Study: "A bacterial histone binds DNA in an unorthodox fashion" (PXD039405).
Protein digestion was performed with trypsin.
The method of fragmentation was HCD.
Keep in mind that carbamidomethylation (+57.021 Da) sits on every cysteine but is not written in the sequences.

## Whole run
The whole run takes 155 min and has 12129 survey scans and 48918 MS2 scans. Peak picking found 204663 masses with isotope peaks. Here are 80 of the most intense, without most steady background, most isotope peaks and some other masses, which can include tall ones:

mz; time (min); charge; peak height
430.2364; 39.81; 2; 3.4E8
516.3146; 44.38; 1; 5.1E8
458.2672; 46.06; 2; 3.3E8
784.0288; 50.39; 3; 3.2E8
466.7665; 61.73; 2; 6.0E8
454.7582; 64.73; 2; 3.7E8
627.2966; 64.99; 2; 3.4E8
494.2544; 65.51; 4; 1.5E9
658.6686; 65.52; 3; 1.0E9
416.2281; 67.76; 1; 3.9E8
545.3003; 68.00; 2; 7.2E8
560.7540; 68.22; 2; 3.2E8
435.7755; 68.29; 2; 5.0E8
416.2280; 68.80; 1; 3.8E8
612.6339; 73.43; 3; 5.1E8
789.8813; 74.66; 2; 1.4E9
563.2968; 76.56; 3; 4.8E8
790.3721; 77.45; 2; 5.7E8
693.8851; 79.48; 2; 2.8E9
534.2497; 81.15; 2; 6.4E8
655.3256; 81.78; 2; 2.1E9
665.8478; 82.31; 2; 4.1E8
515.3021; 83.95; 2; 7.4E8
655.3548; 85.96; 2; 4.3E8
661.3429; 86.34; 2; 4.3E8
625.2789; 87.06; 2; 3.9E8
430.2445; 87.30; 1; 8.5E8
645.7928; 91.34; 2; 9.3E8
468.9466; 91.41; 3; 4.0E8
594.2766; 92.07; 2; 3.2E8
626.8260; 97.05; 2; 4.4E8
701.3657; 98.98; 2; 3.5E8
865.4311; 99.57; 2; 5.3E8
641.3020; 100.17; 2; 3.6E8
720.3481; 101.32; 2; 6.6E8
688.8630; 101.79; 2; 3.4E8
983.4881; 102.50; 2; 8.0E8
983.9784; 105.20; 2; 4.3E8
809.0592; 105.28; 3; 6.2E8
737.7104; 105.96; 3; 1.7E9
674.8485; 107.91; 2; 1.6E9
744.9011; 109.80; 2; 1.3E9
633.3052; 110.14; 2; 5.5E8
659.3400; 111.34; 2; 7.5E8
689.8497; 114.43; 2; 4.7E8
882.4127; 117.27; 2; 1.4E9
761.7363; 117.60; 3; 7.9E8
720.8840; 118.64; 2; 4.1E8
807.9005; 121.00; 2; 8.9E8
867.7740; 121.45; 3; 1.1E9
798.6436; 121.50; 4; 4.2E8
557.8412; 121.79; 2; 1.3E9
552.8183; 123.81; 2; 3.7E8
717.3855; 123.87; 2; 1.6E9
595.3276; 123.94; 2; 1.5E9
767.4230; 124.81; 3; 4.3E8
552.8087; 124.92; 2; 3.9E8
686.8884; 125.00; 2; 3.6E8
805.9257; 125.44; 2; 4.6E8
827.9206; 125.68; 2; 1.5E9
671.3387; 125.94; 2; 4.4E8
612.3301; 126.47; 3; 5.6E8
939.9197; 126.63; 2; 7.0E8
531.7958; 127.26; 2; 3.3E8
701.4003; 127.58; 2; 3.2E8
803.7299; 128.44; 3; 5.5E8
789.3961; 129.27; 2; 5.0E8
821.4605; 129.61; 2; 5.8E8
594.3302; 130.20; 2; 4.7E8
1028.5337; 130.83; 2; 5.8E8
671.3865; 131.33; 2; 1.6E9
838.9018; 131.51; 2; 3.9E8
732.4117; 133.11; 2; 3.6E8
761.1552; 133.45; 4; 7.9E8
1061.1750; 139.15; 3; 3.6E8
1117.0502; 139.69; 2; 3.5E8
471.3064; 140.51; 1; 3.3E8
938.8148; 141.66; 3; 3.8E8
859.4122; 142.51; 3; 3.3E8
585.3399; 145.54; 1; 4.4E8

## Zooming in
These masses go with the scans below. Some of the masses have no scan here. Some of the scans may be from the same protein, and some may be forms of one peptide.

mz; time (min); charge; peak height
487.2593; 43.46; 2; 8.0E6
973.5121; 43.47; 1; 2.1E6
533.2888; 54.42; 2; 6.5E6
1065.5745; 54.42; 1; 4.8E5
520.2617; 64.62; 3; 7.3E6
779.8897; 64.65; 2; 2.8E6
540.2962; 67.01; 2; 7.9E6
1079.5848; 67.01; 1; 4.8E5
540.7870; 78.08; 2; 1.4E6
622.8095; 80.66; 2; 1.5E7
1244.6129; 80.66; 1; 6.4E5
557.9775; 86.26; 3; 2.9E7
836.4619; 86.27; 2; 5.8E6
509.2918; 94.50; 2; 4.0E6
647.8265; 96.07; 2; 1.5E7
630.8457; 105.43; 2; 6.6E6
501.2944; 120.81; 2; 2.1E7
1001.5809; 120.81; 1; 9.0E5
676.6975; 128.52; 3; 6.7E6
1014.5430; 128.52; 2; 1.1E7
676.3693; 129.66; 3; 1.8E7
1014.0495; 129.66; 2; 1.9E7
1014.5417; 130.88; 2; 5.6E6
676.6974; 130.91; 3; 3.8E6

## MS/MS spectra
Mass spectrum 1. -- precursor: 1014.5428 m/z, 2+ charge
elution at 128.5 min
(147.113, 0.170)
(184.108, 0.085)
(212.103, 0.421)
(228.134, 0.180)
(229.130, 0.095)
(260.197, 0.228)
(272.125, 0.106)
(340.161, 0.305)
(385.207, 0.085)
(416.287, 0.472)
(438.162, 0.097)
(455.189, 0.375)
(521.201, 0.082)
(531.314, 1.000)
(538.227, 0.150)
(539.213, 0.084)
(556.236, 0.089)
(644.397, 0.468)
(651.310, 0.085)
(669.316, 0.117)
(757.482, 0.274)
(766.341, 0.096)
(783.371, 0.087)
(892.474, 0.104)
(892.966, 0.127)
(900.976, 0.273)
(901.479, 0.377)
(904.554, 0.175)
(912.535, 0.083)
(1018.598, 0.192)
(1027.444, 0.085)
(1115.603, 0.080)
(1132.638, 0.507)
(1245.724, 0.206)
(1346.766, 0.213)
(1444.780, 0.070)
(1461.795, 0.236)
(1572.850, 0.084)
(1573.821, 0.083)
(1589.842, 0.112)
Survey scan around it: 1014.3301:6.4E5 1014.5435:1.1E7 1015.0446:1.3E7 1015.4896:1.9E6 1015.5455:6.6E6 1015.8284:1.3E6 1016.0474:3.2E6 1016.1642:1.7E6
Marked peaks: y1 147.113; y2 260.197; y4 416.287; y5 531.314; y6 644.397; y7 757.482; y8 904.554; y9 1018.598; y10 1132.638; y11 1245.724; y12 1346.766; y13 1461.795; y14 1589.842; y16^2 900.976; b2 228.134; b7 783.371; y10-NH3 1115.603; y13-NH3 1444.780; b7-NH3 766.341; internal NP-CO 184.108; internal NP 212.103; internal N[Deamidated]GV 272.125; internal PNQ 340.161; internal LN[Deamidated]GV 385.207; internal PNQD 455.189; internal PNQDT 556.236; internal PNQDTI 669.316; y16^2 iso1 901.479
Call: LNPNQDTINNFLLN[Deamidated]GVIK, probability 0.99
Protein: Uncharacterized protein (Bd1184, Q6MNQ6)

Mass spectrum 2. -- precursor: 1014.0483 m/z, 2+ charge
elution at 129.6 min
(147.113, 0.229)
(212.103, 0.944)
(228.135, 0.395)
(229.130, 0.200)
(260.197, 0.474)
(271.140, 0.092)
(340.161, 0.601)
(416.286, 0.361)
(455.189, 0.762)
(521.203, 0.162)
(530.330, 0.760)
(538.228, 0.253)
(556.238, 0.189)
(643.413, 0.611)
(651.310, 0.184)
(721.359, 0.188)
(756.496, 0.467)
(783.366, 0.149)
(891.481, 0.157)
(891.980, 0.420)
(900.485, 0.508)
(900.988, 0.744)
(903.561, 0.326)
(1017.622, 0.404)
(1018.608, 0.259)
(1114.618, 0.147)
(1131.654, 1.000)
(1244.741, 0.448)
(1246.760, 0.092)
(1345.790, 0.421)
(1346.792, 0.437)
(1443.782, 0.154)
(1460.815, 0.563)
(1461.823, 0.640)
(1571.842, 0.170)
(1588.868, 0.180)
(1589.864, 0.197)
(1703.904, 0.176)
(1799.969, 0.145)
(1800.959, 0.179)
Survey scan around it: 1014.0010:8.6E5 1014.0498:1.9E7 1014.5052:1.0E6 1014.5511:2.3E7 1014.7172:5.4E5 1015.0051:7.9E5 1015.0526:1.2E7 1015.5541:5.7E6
Compared with scan 1, this peptide measures about 0.99 Da lighter. Shared peaks include that scan's b2, b7, y1, y2 and y4. Moved by the same mass: scan 1's y5 to 530.330, y6 to 643.413, y7 to 756.496, y8 to 903.561, y9 to 1017.622.
Marked peaks: y1 147.113; y2 260.197; y4 416.286; y5 530.330; y6 643.413; y7 756.496; y8 903.561; y9 1017.622; y10 1131.654; y11 1244.741; y12 1345.790; y13 1460.815; y14 1588.868; y16 1799.969; y16^2 900.485; b2 228.135; b7 783.366; y10-NH3 1114.618; y13-NH3 1443.782; y14-NH3 1571.842; y16-H2O^2 891.481; y16-NH3^2 891.980; internal NP 212.103; internal NGV 271.140; internal PNQ 340.161; internal PNQD 455.189; internal PNQDT 556.238; y16^2 iso1 900.988; y12 iso1 1346.792; y13 iso1 1461.823; y14 iso1 1589.864; y16 iso1 1800.959
Call: LNPNQDTINNFLLNGVIK, probability 0.99
Protein: Uncharacterized protein (Bd1184, Q6MNQ6)

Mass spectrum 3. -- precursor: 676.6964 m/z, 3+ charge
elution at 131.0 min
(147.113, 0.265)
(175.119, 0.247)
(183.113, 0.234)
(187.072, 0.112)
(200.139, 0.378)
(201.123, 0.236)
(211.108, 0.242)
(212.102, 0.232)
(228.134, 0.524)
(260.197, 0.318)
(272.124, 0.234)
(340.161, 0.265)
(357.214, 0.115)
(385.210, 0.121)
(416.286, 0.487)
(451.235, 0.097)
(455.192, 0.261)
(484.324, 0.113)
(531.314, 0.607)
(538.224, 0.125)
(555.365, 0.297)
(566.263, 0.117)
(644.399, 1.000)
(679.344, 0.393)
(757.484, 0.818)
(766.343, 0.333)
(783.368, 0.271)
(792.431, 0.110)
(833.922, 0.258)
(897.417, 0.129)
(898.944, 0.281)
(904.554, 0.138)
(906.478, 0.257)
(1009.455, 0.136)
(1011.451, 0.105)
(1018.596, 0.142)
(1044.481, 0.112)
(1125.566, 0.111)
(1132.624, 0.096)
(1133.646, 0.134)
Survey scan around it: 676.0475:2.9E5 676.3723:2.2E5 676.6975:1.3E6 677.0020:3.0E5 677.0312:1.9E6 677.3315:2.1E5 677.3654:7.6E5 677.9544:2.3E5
The same neutral mass as scan 1, at another charge, but 2 min later. Recurring here: that scan's y2, y4, y5, y6, y7, y8, y9 and y10.
Marked peaks: y1 147.113; y2 260.197; y4 416.286; y5 531.314; y6 644.399; y7 757.484; y8 904.554; y9 1018.596; y10 1132.624; b2 228.134; b7 783.368; b2-NH3 211.108; b7-NH3 766.343; a2 200.139; internal NP 212.102; internal N[Deamidated]GV 272.124; internal PNQ 340.161; internal LN[Deamidated]GV 385.210; internal PNQD 455.192
Call: LNPNQDTINNFLLN[Deamidated]GVIK, probability 0.99
Protein: Uncharacterized protein (Bd1184, Q6MNQ6)

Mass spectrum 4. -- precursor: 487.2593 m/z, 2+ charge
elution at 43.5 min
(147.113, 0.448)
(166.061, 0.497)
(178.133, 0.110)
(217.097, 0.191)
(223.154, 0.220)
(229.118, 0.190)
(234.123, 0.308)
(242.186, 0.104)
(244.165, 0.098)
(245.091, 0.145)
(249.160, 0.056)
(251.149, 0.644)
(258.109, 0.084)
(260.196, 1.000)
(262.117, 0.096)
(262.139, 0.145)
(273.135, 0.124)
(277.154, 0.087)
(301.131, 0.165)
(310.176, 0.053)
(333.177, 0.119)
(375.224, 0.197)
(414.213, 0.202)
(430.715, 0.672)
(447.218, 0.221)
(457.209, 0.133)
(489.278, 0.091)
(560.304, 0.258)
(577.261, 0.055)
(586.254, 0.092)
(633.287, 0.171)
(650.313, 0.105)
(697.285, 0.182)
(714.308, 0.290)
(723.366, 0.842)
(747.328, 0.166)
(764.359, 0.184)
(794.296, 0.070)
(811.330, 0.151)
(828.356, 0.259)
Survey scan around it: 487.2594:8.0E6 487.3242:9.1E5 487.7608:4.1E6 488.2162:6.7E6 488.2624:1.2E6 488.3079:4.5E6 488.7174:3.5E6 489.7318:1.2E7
Marked peaks: y1 147.113; y2 262.139; y3 333.177; y4 447.218; y5 560.304; y6 723.366; y7^2 430.715; b2 251.149; b3 414.213; a2 223.154; internal YL-CO 249.160; internal HY-CO 273.135; internal YL 277.154; internal HY 301.131
Call: IHYLNADK, probability 0.99
Protein: Uncharacterized protein (Bd1184, Q6MNQ6)

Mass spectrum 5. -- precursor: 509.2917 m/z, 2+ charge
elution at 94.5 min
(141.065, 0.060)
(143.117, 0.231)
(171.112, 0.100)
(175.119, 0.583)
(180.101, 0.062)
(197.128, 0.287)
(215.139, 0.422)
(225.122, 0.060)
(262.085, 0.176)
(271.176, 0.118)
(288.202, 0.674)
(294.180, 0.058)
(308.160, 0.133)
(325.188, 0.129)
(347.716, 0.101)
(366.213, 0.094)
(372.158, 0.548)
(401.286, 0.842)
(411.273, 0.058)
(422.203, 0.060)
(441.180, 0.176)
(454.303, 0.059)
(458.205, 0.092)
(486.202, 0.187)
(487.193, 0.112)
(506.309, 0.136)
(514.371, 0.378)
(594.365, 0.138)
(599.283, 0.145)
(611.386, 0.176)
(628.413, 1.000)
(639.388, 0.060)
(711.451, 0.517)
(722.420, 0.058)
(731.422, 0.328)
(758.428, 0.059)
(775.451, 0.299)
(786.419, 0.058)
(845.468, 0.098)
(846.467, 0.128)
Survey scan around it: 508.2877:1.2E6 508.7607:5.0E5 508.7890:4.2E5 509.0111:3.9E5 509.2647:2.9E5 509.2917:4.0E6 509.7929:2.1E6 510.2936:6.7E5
Marked peaks: y1 175.119; y2 288.202; y3 401.286; y4 514.371; y5 628.413; y6 775.451; y2-NH3 271.176; y5-NH3 611.386; y6-CH4SO 711.451; y6-NH3 758.428; b2-H2O 225.122; b3-H2O 372.158; b4-H2O 486.202; b5-H2O 599.283; a2 215.139; internal M[Oxidation]N 262.085; internal NLIL 454.303
Call: ELM[Oxidation]NLILR, probability 0.99
Protein: Uncharacterized protein (Bd1184, Q6MNQ6)

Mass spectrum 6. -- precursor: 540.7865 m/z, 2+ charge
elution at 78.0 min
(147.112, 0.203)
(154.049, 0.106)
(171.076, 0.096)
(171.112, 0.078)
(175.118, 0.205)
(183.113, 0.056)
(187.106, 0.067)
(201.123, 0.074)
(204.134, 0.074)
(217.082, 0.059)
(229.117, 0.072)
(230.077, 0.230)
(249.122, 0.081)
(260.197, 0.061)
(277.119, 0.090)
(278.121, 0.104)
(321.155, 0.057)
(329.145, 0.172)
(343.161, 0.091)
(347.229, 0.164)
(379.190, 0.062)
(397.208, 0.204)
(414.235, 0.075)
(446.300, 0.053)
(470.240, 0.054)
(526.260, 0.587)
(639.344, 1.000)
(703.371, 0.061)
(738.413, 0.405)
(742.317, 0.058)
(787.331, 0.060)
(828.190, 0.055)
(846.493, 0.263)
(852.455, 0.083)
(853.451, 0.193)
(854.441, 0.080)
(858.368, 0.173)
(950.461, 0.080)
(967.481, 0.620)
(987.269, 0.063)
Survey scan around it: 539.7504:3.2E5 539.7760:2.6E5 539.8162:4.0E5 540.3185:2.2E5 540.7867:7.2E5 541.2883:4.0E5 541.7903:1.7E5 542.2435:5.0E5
Marked peaks: y1 175.118; y4 526.260; y5 639.344; y6 738.413; y7 852.455; y8 967.481; b2 229.117; b3 343.161; y2-NH3 321.155; y8-NH3 950.461; a2 201.123; internal N[Deamidated]N 230.077; internal N[Deamidated]NV 329.145; internal NVIS 414.235
Call: LN[Deamidated]NVISTYR, probability 0.90; or LNN[Deamidated]VISTYR, probability 0.05
Protein: Uncharacterized protein (Bd1184, Q6MNQ6)

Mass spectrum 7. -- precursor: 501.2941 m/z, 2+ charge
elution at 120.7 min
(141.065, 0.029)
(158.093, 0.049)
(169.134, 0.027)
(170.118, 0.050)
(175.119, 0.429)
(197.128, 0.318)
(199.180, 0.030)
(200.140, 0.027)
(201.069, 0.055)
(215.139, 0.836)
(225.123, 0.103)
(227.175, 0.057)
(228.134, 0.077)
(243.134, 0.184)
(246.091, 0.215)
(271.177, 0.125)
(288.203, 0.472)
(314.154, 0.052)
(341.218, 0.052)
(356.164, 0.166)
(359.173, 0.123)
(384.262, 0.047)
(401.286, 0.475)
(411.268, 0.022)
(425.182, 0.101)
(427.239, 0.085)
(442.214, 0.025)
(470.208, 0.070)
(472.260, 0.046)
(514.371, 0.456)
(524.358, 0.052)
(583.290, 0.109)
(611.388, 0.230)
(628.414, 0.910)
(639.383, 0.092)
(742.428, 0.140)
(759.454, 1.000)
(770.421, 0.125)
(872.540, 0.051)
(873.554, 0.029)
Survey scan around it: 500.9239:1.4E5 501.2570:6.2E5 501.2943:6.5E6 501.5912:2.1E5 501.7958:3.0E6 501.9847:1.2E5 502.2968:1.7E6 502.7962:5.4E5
Against scan 5, this peptide measures about 16.00 Da lighter. Recurring here: that scan's y1, y2, y3, y4 and y5. Shifted by that mass: that scan's y6 to 759.454.
Marked peaks: y1 175.119; y2 288.203; y3 401.286; y4 514.371; y5 628.414; y6 759.454; y7 872.540; b2 243.134; y1-NH3 158.093; y2-NH3 271.177; y3-NH3 384.262; y5-NH3 611.388; y6-NH3 742.428; b2-H2O 225.123; b3-H2O 356.164; b4-H2O 470.208; b5-H2O 583.290; a2 215.139; internal LI-CO 199.180; internal NL-CO 200.140; internal LI 227.175; internal NL 228.134; internal MN 246.091; internal NLI 341.218; internal LMN 359.173; internal LMNL 472.260
Call: ELMNLILR, probability 0.99
Protein: Uncharacterized protein (Bd1184, Q6MNQ6)

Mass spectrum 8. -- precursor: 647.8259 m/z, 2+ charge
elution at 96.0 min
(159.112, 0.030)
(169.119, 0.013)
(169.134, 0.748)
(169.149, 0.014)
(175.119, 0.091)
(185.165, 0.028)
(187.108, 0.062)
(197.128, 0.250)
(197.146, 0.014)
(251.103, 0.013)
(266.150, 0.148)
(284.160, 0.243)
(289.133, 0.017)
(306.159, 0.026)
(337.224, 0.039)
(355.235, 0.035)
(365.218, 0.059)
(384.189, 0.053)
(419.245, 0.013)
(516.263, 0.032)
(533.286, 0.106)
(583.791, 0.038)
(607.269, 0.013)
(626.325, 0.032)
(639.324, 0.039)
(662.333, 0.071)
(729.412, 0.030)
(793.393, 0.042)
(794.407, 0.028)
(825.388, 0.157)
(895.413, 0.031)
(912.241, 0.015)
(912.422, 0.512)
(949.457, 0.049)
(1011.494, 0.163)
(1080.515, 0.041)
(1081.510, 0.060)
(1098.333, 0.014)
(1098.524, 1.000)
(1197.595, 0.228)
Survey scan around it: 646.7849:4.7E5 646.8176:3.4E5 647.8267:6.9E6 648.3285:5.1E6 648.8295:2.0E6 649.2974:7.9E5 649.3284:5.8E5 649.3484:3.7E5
Marked peaks: y1 175.119; y2 306.159; y3 419.245; y4 533.286; y5 662.333; y6 825.388; y7 912.422; y8 1011.494; y9 1098.524; y10 1197.595; b2 197.128; b3 284.160; y2-NH3 289.133; y4-NH3 516.263; y9-H2O 1080.515; b3-H2O 266.150; b4-H2O 365.218; a2 169.134; internal VS-CO 159.112; internal VS 187.108; internal SY 251.103
Call: PVSVSYENLMR, probability 0.99
Protein: Uncharacterized protein (Bd1184, Q6MNQ6)

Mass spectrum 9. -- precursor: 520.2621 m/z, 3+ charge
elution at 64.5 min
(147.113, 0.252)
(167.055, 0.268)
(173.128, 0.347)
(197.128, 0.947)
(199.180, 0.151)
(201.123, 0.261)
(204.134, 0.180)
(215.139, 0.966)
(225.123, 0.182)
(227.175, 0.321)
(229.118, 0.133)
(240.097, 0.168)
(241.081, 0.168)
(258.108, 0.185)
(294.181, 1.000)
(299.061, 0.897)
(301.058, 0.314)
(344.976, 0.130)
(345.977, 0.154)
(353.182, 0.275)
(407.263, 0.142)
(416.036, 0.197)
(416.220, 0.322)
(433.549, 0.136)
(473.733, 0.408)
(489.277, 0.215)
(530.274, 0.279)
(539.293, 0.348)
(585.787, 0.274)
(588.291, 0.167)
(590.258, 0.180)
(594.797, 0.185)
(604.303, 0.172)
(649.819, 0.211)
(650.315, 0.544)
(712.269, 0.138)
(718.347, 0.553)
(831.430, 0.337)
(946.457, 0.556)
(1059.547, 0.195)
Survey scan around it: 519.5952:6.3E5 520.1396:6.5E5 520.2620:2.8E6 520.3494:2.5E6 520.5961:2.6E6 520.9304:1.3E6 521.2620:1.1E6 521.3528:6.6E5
Marked peaks: y1 147.113; y2 204.134; y4 489.277; y5 604.303; y6 718.347; y7 831.430; y7^2 416.220; y8 946.457; y8^2 473.733; y9 1059.547; y9^2 530.274; y10^2 594.797; y10-H2O^2 585.787; y11-H2O^2 649.819; y11-NH3^2 650.315; b2-H2O 225.123; b3-H2O 353.182; a2 215.139; internal ID-CO 201.123; internal ID 229.118; internal QE-H2O 240.097; internal QE 258.108
Call: EIQEIDLNDREGK, probability 0.98
Protein: Uncharacterized protein (Bd1184, Q6MNQ6)

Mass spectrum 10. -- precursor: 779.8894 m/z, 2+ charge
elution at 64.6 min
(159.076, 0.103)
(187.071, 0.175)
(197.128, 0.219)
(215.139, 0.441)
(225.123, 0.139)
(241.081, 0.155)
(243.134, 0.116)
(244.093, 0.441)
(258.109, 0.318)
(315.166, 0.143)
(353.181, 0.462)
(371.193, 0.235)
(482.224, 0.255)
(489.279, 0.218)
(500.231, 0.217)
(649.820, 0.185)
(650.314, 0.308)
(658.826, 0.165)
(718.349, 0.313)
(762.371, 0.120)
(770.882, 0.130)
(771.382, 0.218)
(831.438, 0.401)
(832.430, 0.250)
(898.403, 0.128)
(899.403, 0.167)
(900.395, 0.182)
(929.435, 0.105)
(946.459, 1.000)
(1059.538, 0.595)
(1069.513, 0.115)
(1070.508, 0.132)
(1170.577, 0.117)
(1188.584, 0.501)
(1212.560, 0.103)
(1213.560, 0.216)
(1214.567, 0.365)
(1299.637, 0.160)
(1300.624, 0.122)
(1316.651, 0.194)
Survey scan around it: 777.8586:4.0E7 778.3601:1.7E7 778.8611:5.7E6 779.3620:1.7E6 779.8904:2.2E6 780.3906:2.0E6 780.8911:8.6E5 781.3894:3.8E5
Same neutral mass as scan 9, in a different charge state and at about the same time. Shared peaks include that scan's y4, y6, y7, y8 and y9.
Marked peaks: y4 489.279; y6 718.349; y7 831.438; y8 946.459; y9 1059.538; y10 1188.584; y11 1316.651; y11^2 658.826; b2 243.134; b3 371.193; b4 500.231; b9 1070.508; y3-H2O 315.166; y8-NH3 929.435; y10-H2O 1170.577; y11-H2O^2 649.820; y11-NH3^2 650.314; b2-H2O 225.123; b3-H2O 353.181; b4-H2O 482.224; a2 215.139; prec-H2O^2 770.882; prec-NH3^2 771.382; internal EG-CO 159.076; internal EG 187.071; internal QE 258.109
Call: EIQEIDLNDREGK, probability 0.99
Protein: Uncharacterized protein (Bd1184, Q6MNQ6)

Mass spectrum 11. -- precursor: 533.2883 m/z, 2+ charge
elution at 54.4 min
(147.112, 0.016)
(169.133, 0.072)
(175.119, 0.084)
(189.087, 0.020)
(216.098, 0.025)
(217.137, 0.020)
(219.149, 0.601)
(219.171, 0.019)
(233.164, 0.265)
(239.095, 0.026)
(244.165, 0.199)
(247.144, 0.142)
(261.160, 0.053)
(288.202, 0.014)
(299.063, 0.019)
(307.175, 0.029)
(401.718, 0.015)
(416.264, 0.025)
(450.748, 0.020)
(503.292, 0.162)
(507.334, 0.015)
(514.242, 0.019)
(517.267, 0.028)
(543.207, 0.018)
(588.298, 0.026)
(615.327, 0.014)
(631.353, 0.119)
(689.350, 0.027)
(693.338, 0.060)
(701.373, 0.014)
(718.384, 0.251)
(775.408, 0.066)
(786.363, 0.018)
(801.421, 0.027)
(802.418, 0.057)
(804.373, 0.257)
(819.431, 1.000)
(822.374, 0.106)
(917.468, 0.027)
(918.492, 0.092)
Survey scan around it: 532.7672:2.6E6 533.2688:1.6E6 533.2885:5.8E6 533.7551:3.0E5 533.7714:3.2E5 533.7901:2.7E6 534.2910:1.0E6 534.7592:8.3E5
Marked peaks: y1 175.119; y2 288.202; y3 416.264; y4 503.292; y5 631.353; y6 718.384; y7 819.431; y8 918.492; b2 247.144; y5-H2O^2 307.175; y7-H2O 801.421; y8-H2O^2 450.748; a2 219.149; internal TS 189.087; internal SQ 216.098
Call: FVTSQSQLR, probability 0.99
Protein: Uncharacterized protein (Bd1184, Q6MNQ6)

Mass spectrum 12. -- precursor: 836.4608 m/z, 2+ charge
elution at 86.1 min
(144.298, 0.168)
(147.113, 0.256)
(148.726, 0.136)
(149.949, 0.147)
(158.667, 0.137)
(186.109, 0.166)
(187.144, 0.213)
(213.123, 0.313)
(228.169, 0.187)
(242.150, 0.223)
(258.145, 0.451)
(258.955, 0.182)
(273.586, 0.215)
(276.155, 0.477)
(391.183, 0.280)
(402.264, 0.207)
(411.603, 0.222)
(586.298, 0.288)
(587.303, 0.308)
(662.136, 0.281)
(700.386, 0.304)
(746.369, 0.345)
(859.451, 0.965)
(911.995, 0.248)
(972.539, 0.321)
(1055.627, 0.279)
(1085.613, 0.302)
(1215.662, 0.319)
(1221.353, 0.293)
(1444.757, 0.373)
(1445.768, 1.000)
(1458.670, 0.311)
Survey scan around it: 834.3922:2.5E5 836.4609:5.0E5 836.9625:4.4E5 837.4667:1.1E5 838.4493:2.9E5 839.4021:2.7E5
Marked peaks: y1 147.113; y2 276.155; y3 391.183; y6 746.369; y7 859.451; y8 972.539; y9 1085.613; y12 1444.757; b2 228.169; b5 587.303; b6 700.386; y2-H2O 258.145; internal LQ 242.150
Call: KVETELILQQVDEK, probability 0.99
Protein: Uncharacterized protein (Bd1184, Q6MNQ6)

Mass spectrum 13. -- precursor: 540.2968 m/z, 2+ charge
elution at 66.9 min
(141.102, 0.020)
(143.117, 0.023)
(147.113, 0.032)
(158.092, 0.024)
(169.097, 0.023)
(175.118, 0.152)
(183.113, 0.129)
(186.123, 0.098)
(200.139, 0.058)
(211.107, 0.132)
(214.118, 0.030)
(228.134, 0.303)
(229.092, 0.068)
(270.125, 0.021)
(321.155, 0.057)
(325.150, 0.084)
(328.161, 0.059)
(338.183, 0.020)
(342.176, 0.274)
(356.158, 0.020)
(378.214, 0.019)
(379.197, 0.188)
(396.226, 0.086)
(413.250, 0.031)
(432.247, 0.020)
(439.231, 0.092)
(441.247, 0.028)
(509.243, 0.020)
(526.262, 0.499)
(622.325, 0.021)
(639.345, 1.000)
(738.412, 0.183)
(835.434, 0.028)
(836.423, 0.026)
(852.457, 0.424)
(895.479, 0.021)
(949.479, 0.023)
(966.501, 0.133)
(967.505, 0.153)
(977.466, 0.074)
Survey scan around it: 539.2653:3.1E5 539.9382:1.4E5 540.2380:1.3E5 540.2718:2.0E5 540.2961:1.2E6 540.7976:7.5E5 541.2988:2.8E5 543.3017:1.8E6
Against scan 6, the neutral mass is about 0.98 Da lighter. Recurring here: scan 6's y1, y4, y5, y6 and y7. Shifted by that mass: that scan's b2 to 228.134, b3 to 342.176, y8 to 966.501.
Marked peaks: y1 175.118; y2 338.183; y3 439.231; y4 526.262; y5 639.345; y6 738.412; y7 852.457; y8 966.501; b2 228.134; b3 342.176; b4 441.247; y1-NH3 158.092; y2-NH3 321.155; y4-NH3 509.243; y5-NH3 622.325; y7-NH3 835.434; y8-NH3 949.479; b2-NH3 211.107; b3-NH3 325.150; a2 200.139; a4 413.250; internal NV-CO 186.123; internal NV 214.118; internal NN 229.092; internal NNV 328.161; y8 iso1 967.505
Call: LNNVISTYR, probability 0.99
Protein: Uncharacterized protein (Bd1184, Q6MNQ6)

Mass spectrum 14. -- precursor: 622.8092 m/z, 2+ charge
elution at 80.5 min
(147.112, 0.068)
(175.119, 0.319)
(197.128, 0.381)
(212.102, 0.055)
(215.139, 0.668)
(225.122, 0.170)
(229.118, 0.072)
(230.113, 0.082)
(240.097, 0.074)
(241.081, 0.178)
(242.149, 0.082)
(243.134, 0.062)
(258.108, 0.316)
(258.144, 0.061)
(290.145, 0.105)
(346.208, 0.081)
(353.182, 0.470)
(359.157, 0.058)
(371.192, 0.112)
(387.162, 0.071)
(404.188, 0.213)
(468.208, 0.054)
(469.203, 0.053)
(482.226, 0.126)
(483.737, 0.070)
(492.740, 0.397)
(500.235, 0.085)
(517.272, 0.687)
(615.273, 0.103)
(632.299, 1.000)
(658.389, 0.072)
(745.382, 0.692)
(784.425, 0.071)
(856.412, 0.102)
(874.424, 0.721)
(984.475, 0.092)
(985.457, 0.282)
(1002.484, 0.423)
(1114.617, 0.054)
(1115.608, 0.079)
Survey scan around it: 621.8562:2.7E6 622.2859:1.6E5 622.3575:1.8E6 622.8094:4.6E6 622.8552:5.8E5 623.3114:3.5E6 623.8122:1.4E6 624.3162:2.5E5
Compared with scan 10, this peptide measures about 314.16 Da lighter. Recurring here: that scan's b2, b3 and b4. Moved by the same mass: that scan's y4 to 175.119 (y1 here), y6 to 404.188 (y3 here), y7 to 517.272 (y4 here), y8 to 632.299 (y5 here), y9 to 745.382 (y6 here).
Marked peaks: y1 175.119; y2 290.145; y3 404.188; y4 517.272; y5 632.299; y6 745.382; y7 874.424; y8 1002.484; b2 243.134; b3 371.192; b4 500.235; y3-NH3 387.162; y5-NH3 615.273; y7-H2O 856.412; y8-H2O 984.475; y8-NH3 985.457; y8-H2O^2 492.740; b2-H2O 225.122; b3-H2O 353.182; b4-H2O 482.226; a2 215.139; internal ID 229.118; internal QE-CO 230.113; internal QE-H2O 240.097; internal IQ 242.149; internal QE 258.108
Call: EIQEIDLNDR, probability 0.99
Protein: Uncharacterized protein (Bd1184, Q6MNQ6)

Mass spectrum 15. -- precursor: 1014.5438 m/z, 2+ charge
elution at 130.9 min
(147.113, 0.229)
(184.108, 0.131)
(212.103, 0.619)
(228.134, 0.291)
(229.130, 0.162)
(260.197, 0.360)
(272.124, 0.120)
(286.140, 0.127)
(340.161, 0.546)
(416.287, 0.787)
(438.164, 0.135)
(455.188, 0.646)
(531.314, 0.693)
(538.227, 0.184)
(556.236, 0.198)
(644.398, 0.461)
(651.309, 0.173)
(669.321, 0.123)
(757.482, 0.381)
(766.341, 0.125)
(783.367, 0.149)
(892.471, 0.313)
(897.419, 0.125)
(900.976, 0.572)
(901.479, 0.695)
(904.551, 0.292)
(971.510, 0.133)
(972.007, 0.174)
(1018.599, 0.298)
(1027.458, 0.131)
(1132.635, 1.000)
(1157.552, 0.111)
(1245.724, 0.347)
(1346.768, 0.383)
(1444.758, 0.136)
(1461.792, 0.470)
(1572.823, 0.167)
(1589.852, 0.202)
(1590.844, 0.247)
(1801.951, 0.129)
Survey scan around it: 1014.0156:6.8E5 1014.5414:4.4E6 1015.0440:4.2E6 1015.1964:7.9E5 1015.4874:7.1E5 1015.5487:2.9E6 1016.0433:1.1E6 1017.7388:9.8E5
Same precursor as scan 1, but 2 min later. Recurring here: that scan's y8, y9, y10, y11, y12, y13, y14 and y16^2.
Marked peaks: y1 147.113; y2 260.197; y4 416.287; y5 531.314; y6 644.398; y7 757.482; y8 904.551; y9 1018.599; y10 1132.635; y11 1245.724; y12 1346.768; y13 1461.792; y14 1589.852; y16^2 900.976; b2 228.134; b7 783.367; y13-NH3 1444.758; y14-NH3 1572.823; y16-NH3^2 892.471; b7-NH3 766.341; internal NP-CO 184.108; internal NP 212.103; internal N[Deamidated]GV 272.124; internal LN[Deamidated]G 286.140; internal PNQ 340.161; internal PNQD 455.188; internal PNQDT 556.236; internal PNQDTI 669.321; y16^2 iso1 901.479; y14 iso1 1590.844
Call: LNPNQDTINNFLLN[Deamidated]GVIK, probability 0.99
Protein: Uncharacterized protein (Bd1184, Q6MNQ6)

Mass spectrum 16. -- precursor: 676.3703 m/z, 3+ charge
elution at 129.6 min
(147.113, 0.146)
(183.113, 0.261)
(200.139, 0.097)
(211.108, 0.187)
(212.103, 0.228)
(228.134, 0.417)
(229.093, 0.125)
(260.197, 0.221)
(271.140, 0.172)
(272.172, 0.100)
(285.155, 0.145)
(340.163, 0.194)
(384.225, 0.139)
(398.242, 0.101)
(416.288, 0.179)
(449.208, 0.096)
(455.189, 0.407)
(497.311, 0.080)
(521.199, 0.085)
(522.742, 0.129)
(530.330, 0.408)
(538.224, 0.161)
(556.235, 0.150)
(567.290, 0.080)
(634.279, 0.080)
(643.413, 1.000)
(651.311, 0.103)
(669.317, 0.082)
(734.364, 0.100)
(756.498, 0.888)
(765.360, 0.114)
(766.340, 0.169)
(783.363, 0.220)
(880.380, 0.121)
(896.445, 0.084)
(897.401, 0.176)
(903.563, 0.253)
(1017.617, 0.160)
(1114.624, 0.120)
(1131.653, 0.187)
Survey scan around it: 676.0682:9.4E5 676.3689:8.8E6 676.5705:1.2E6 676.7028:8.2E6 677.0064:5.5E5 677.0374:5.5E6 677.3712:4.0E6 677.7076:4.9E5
Same neutral mass as scan 2, in a different charge state and at about the same time. Recurring here: that scan's y2, y4, y5, y6, y7, y8, y9 and y10.
Marked peaks: y1 147.113; y2 260.197; y4 416.288; y5 530.330; y6 643.413; y7 756.498; y8 903.563; y9 1017.617; y10 1131.653; b2 228.134; b5 567.290; b7 783.363; b8 896.445; y10-NH3 1114.624; b2-NH3 211.108; b7-H2O 765.360; b7-NH3 766.340; a2 200.139; internal NP 212.103; internal NN 229.093; internal NGV 271.140; internal LNG 285.155; internal PNQ 340.163; internal LNGV 384.225; internal LLNG 398.242; internal PNQD 455.189; internal PNQDT 556.235; internal PNQDTI 669.317
Call: LNPNQDTINNFLLNGVIK, probability 0.99
Protein: Uncharacterized protein (Bd1184, Q6MNQ6)

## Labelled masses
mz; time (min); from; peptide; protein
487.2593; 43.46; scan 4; IHYLNADK; Uncharacterized protein (Q6MNQ6)
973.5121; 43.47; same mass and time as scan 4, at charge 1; IHYLNADK; Uncharacterized protein (Q6MNQ6)
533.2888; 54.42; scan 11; FVTSQSQLR; Uncharacterized protein (Q6MNQ6)
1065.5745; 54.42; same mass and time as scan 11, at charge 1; FVTSQSQLR; Uncharacterized protein (Q6MNQ6)
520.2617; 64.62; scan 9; EIQEIDLNDREGK; Uncharacterized protein (Q6MNQ6)
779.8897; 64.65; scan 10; EIQEIDLNDREGK; Uncharacterized protein (Q6MNQ6)
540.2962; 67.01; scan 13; LNNVISTYR; Uncharacterized protein (Q6MNQ6)
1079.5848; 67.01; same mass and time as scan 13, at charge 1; LNNVISTYR; Uncharacterized protein (Q6MNQ6)
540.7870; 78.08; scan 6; LN[Deamidated]NVISTYR (site uncertain); Uncharacterized protein (Q6MNQ6)
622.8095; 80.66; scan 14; EIQEIDLNDR; Uncharacterized protein (Q6MNQ6)
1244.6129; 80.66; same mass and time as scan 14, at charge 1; EIQEIDLNDR; Uncharacterized protein (Q6MNQ6)
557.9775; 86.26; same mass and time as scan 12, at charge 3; KVETELILQQVDEK; Uncharacterized protein (Q6MNQ6)
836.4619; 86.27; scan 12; KVETELILQQVDEK; Uncharacterized protein (Q6MNQ6)
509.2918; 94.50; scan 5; ELM[Oxidation]NLILR; Uncharacterized protein (Q6MNQ6)
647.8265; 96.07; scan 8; PVSVSYENLMR; Uncharacterized protein (Q6MNQ6)
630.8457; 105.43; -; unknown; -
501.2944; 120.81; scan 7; ELMNLILR; Uncharacterized protein (Q6MNQ6)
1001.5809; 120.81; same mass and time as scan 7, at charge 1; ELMNLILR; Uncharacterized protein (Q6MNQ6)
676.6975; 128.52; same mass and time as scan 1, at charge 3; LNPNQDTINNFLLN[Deamidated]GVIK; Uncharacterized protein (Q6MNQ6)
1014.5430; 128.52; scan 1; LNPNQDTINNFLLN[Deamidated]GVIK; Uncharacterized protein (Q6MNQ6)
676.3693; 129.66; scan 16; LNPNQDTINNFLLNGVIK; Uncharacterized protein (Q6MNQ6)
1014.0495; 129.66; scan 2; LNPNQDTINNFLLNGVIK; Uncharacterized protein (Q6MNQ6)
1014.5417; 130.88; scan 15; LNPNQDTINNFLLN[Deamidated]GVIK; Uncharacterized protein (Q6MNQ6)
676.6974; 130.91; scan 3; LNPNQDTINNFLLN[Deamidated]GVIK; Uncharacterized protein (Q6MNQ6)

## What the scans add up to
- Scans 1, 2, 3, 4, 5, 6, 7, 8, 9, 10, 11, 12, 13, 14, 15 and 16: 9 peptides of Uncharacterized protein (Bd1184, Q6MNQ6). These scans cover residues 24-34, 61-69, 73-88, 96-109, 123-140, 151-159 and 164-176 of its 196 residues.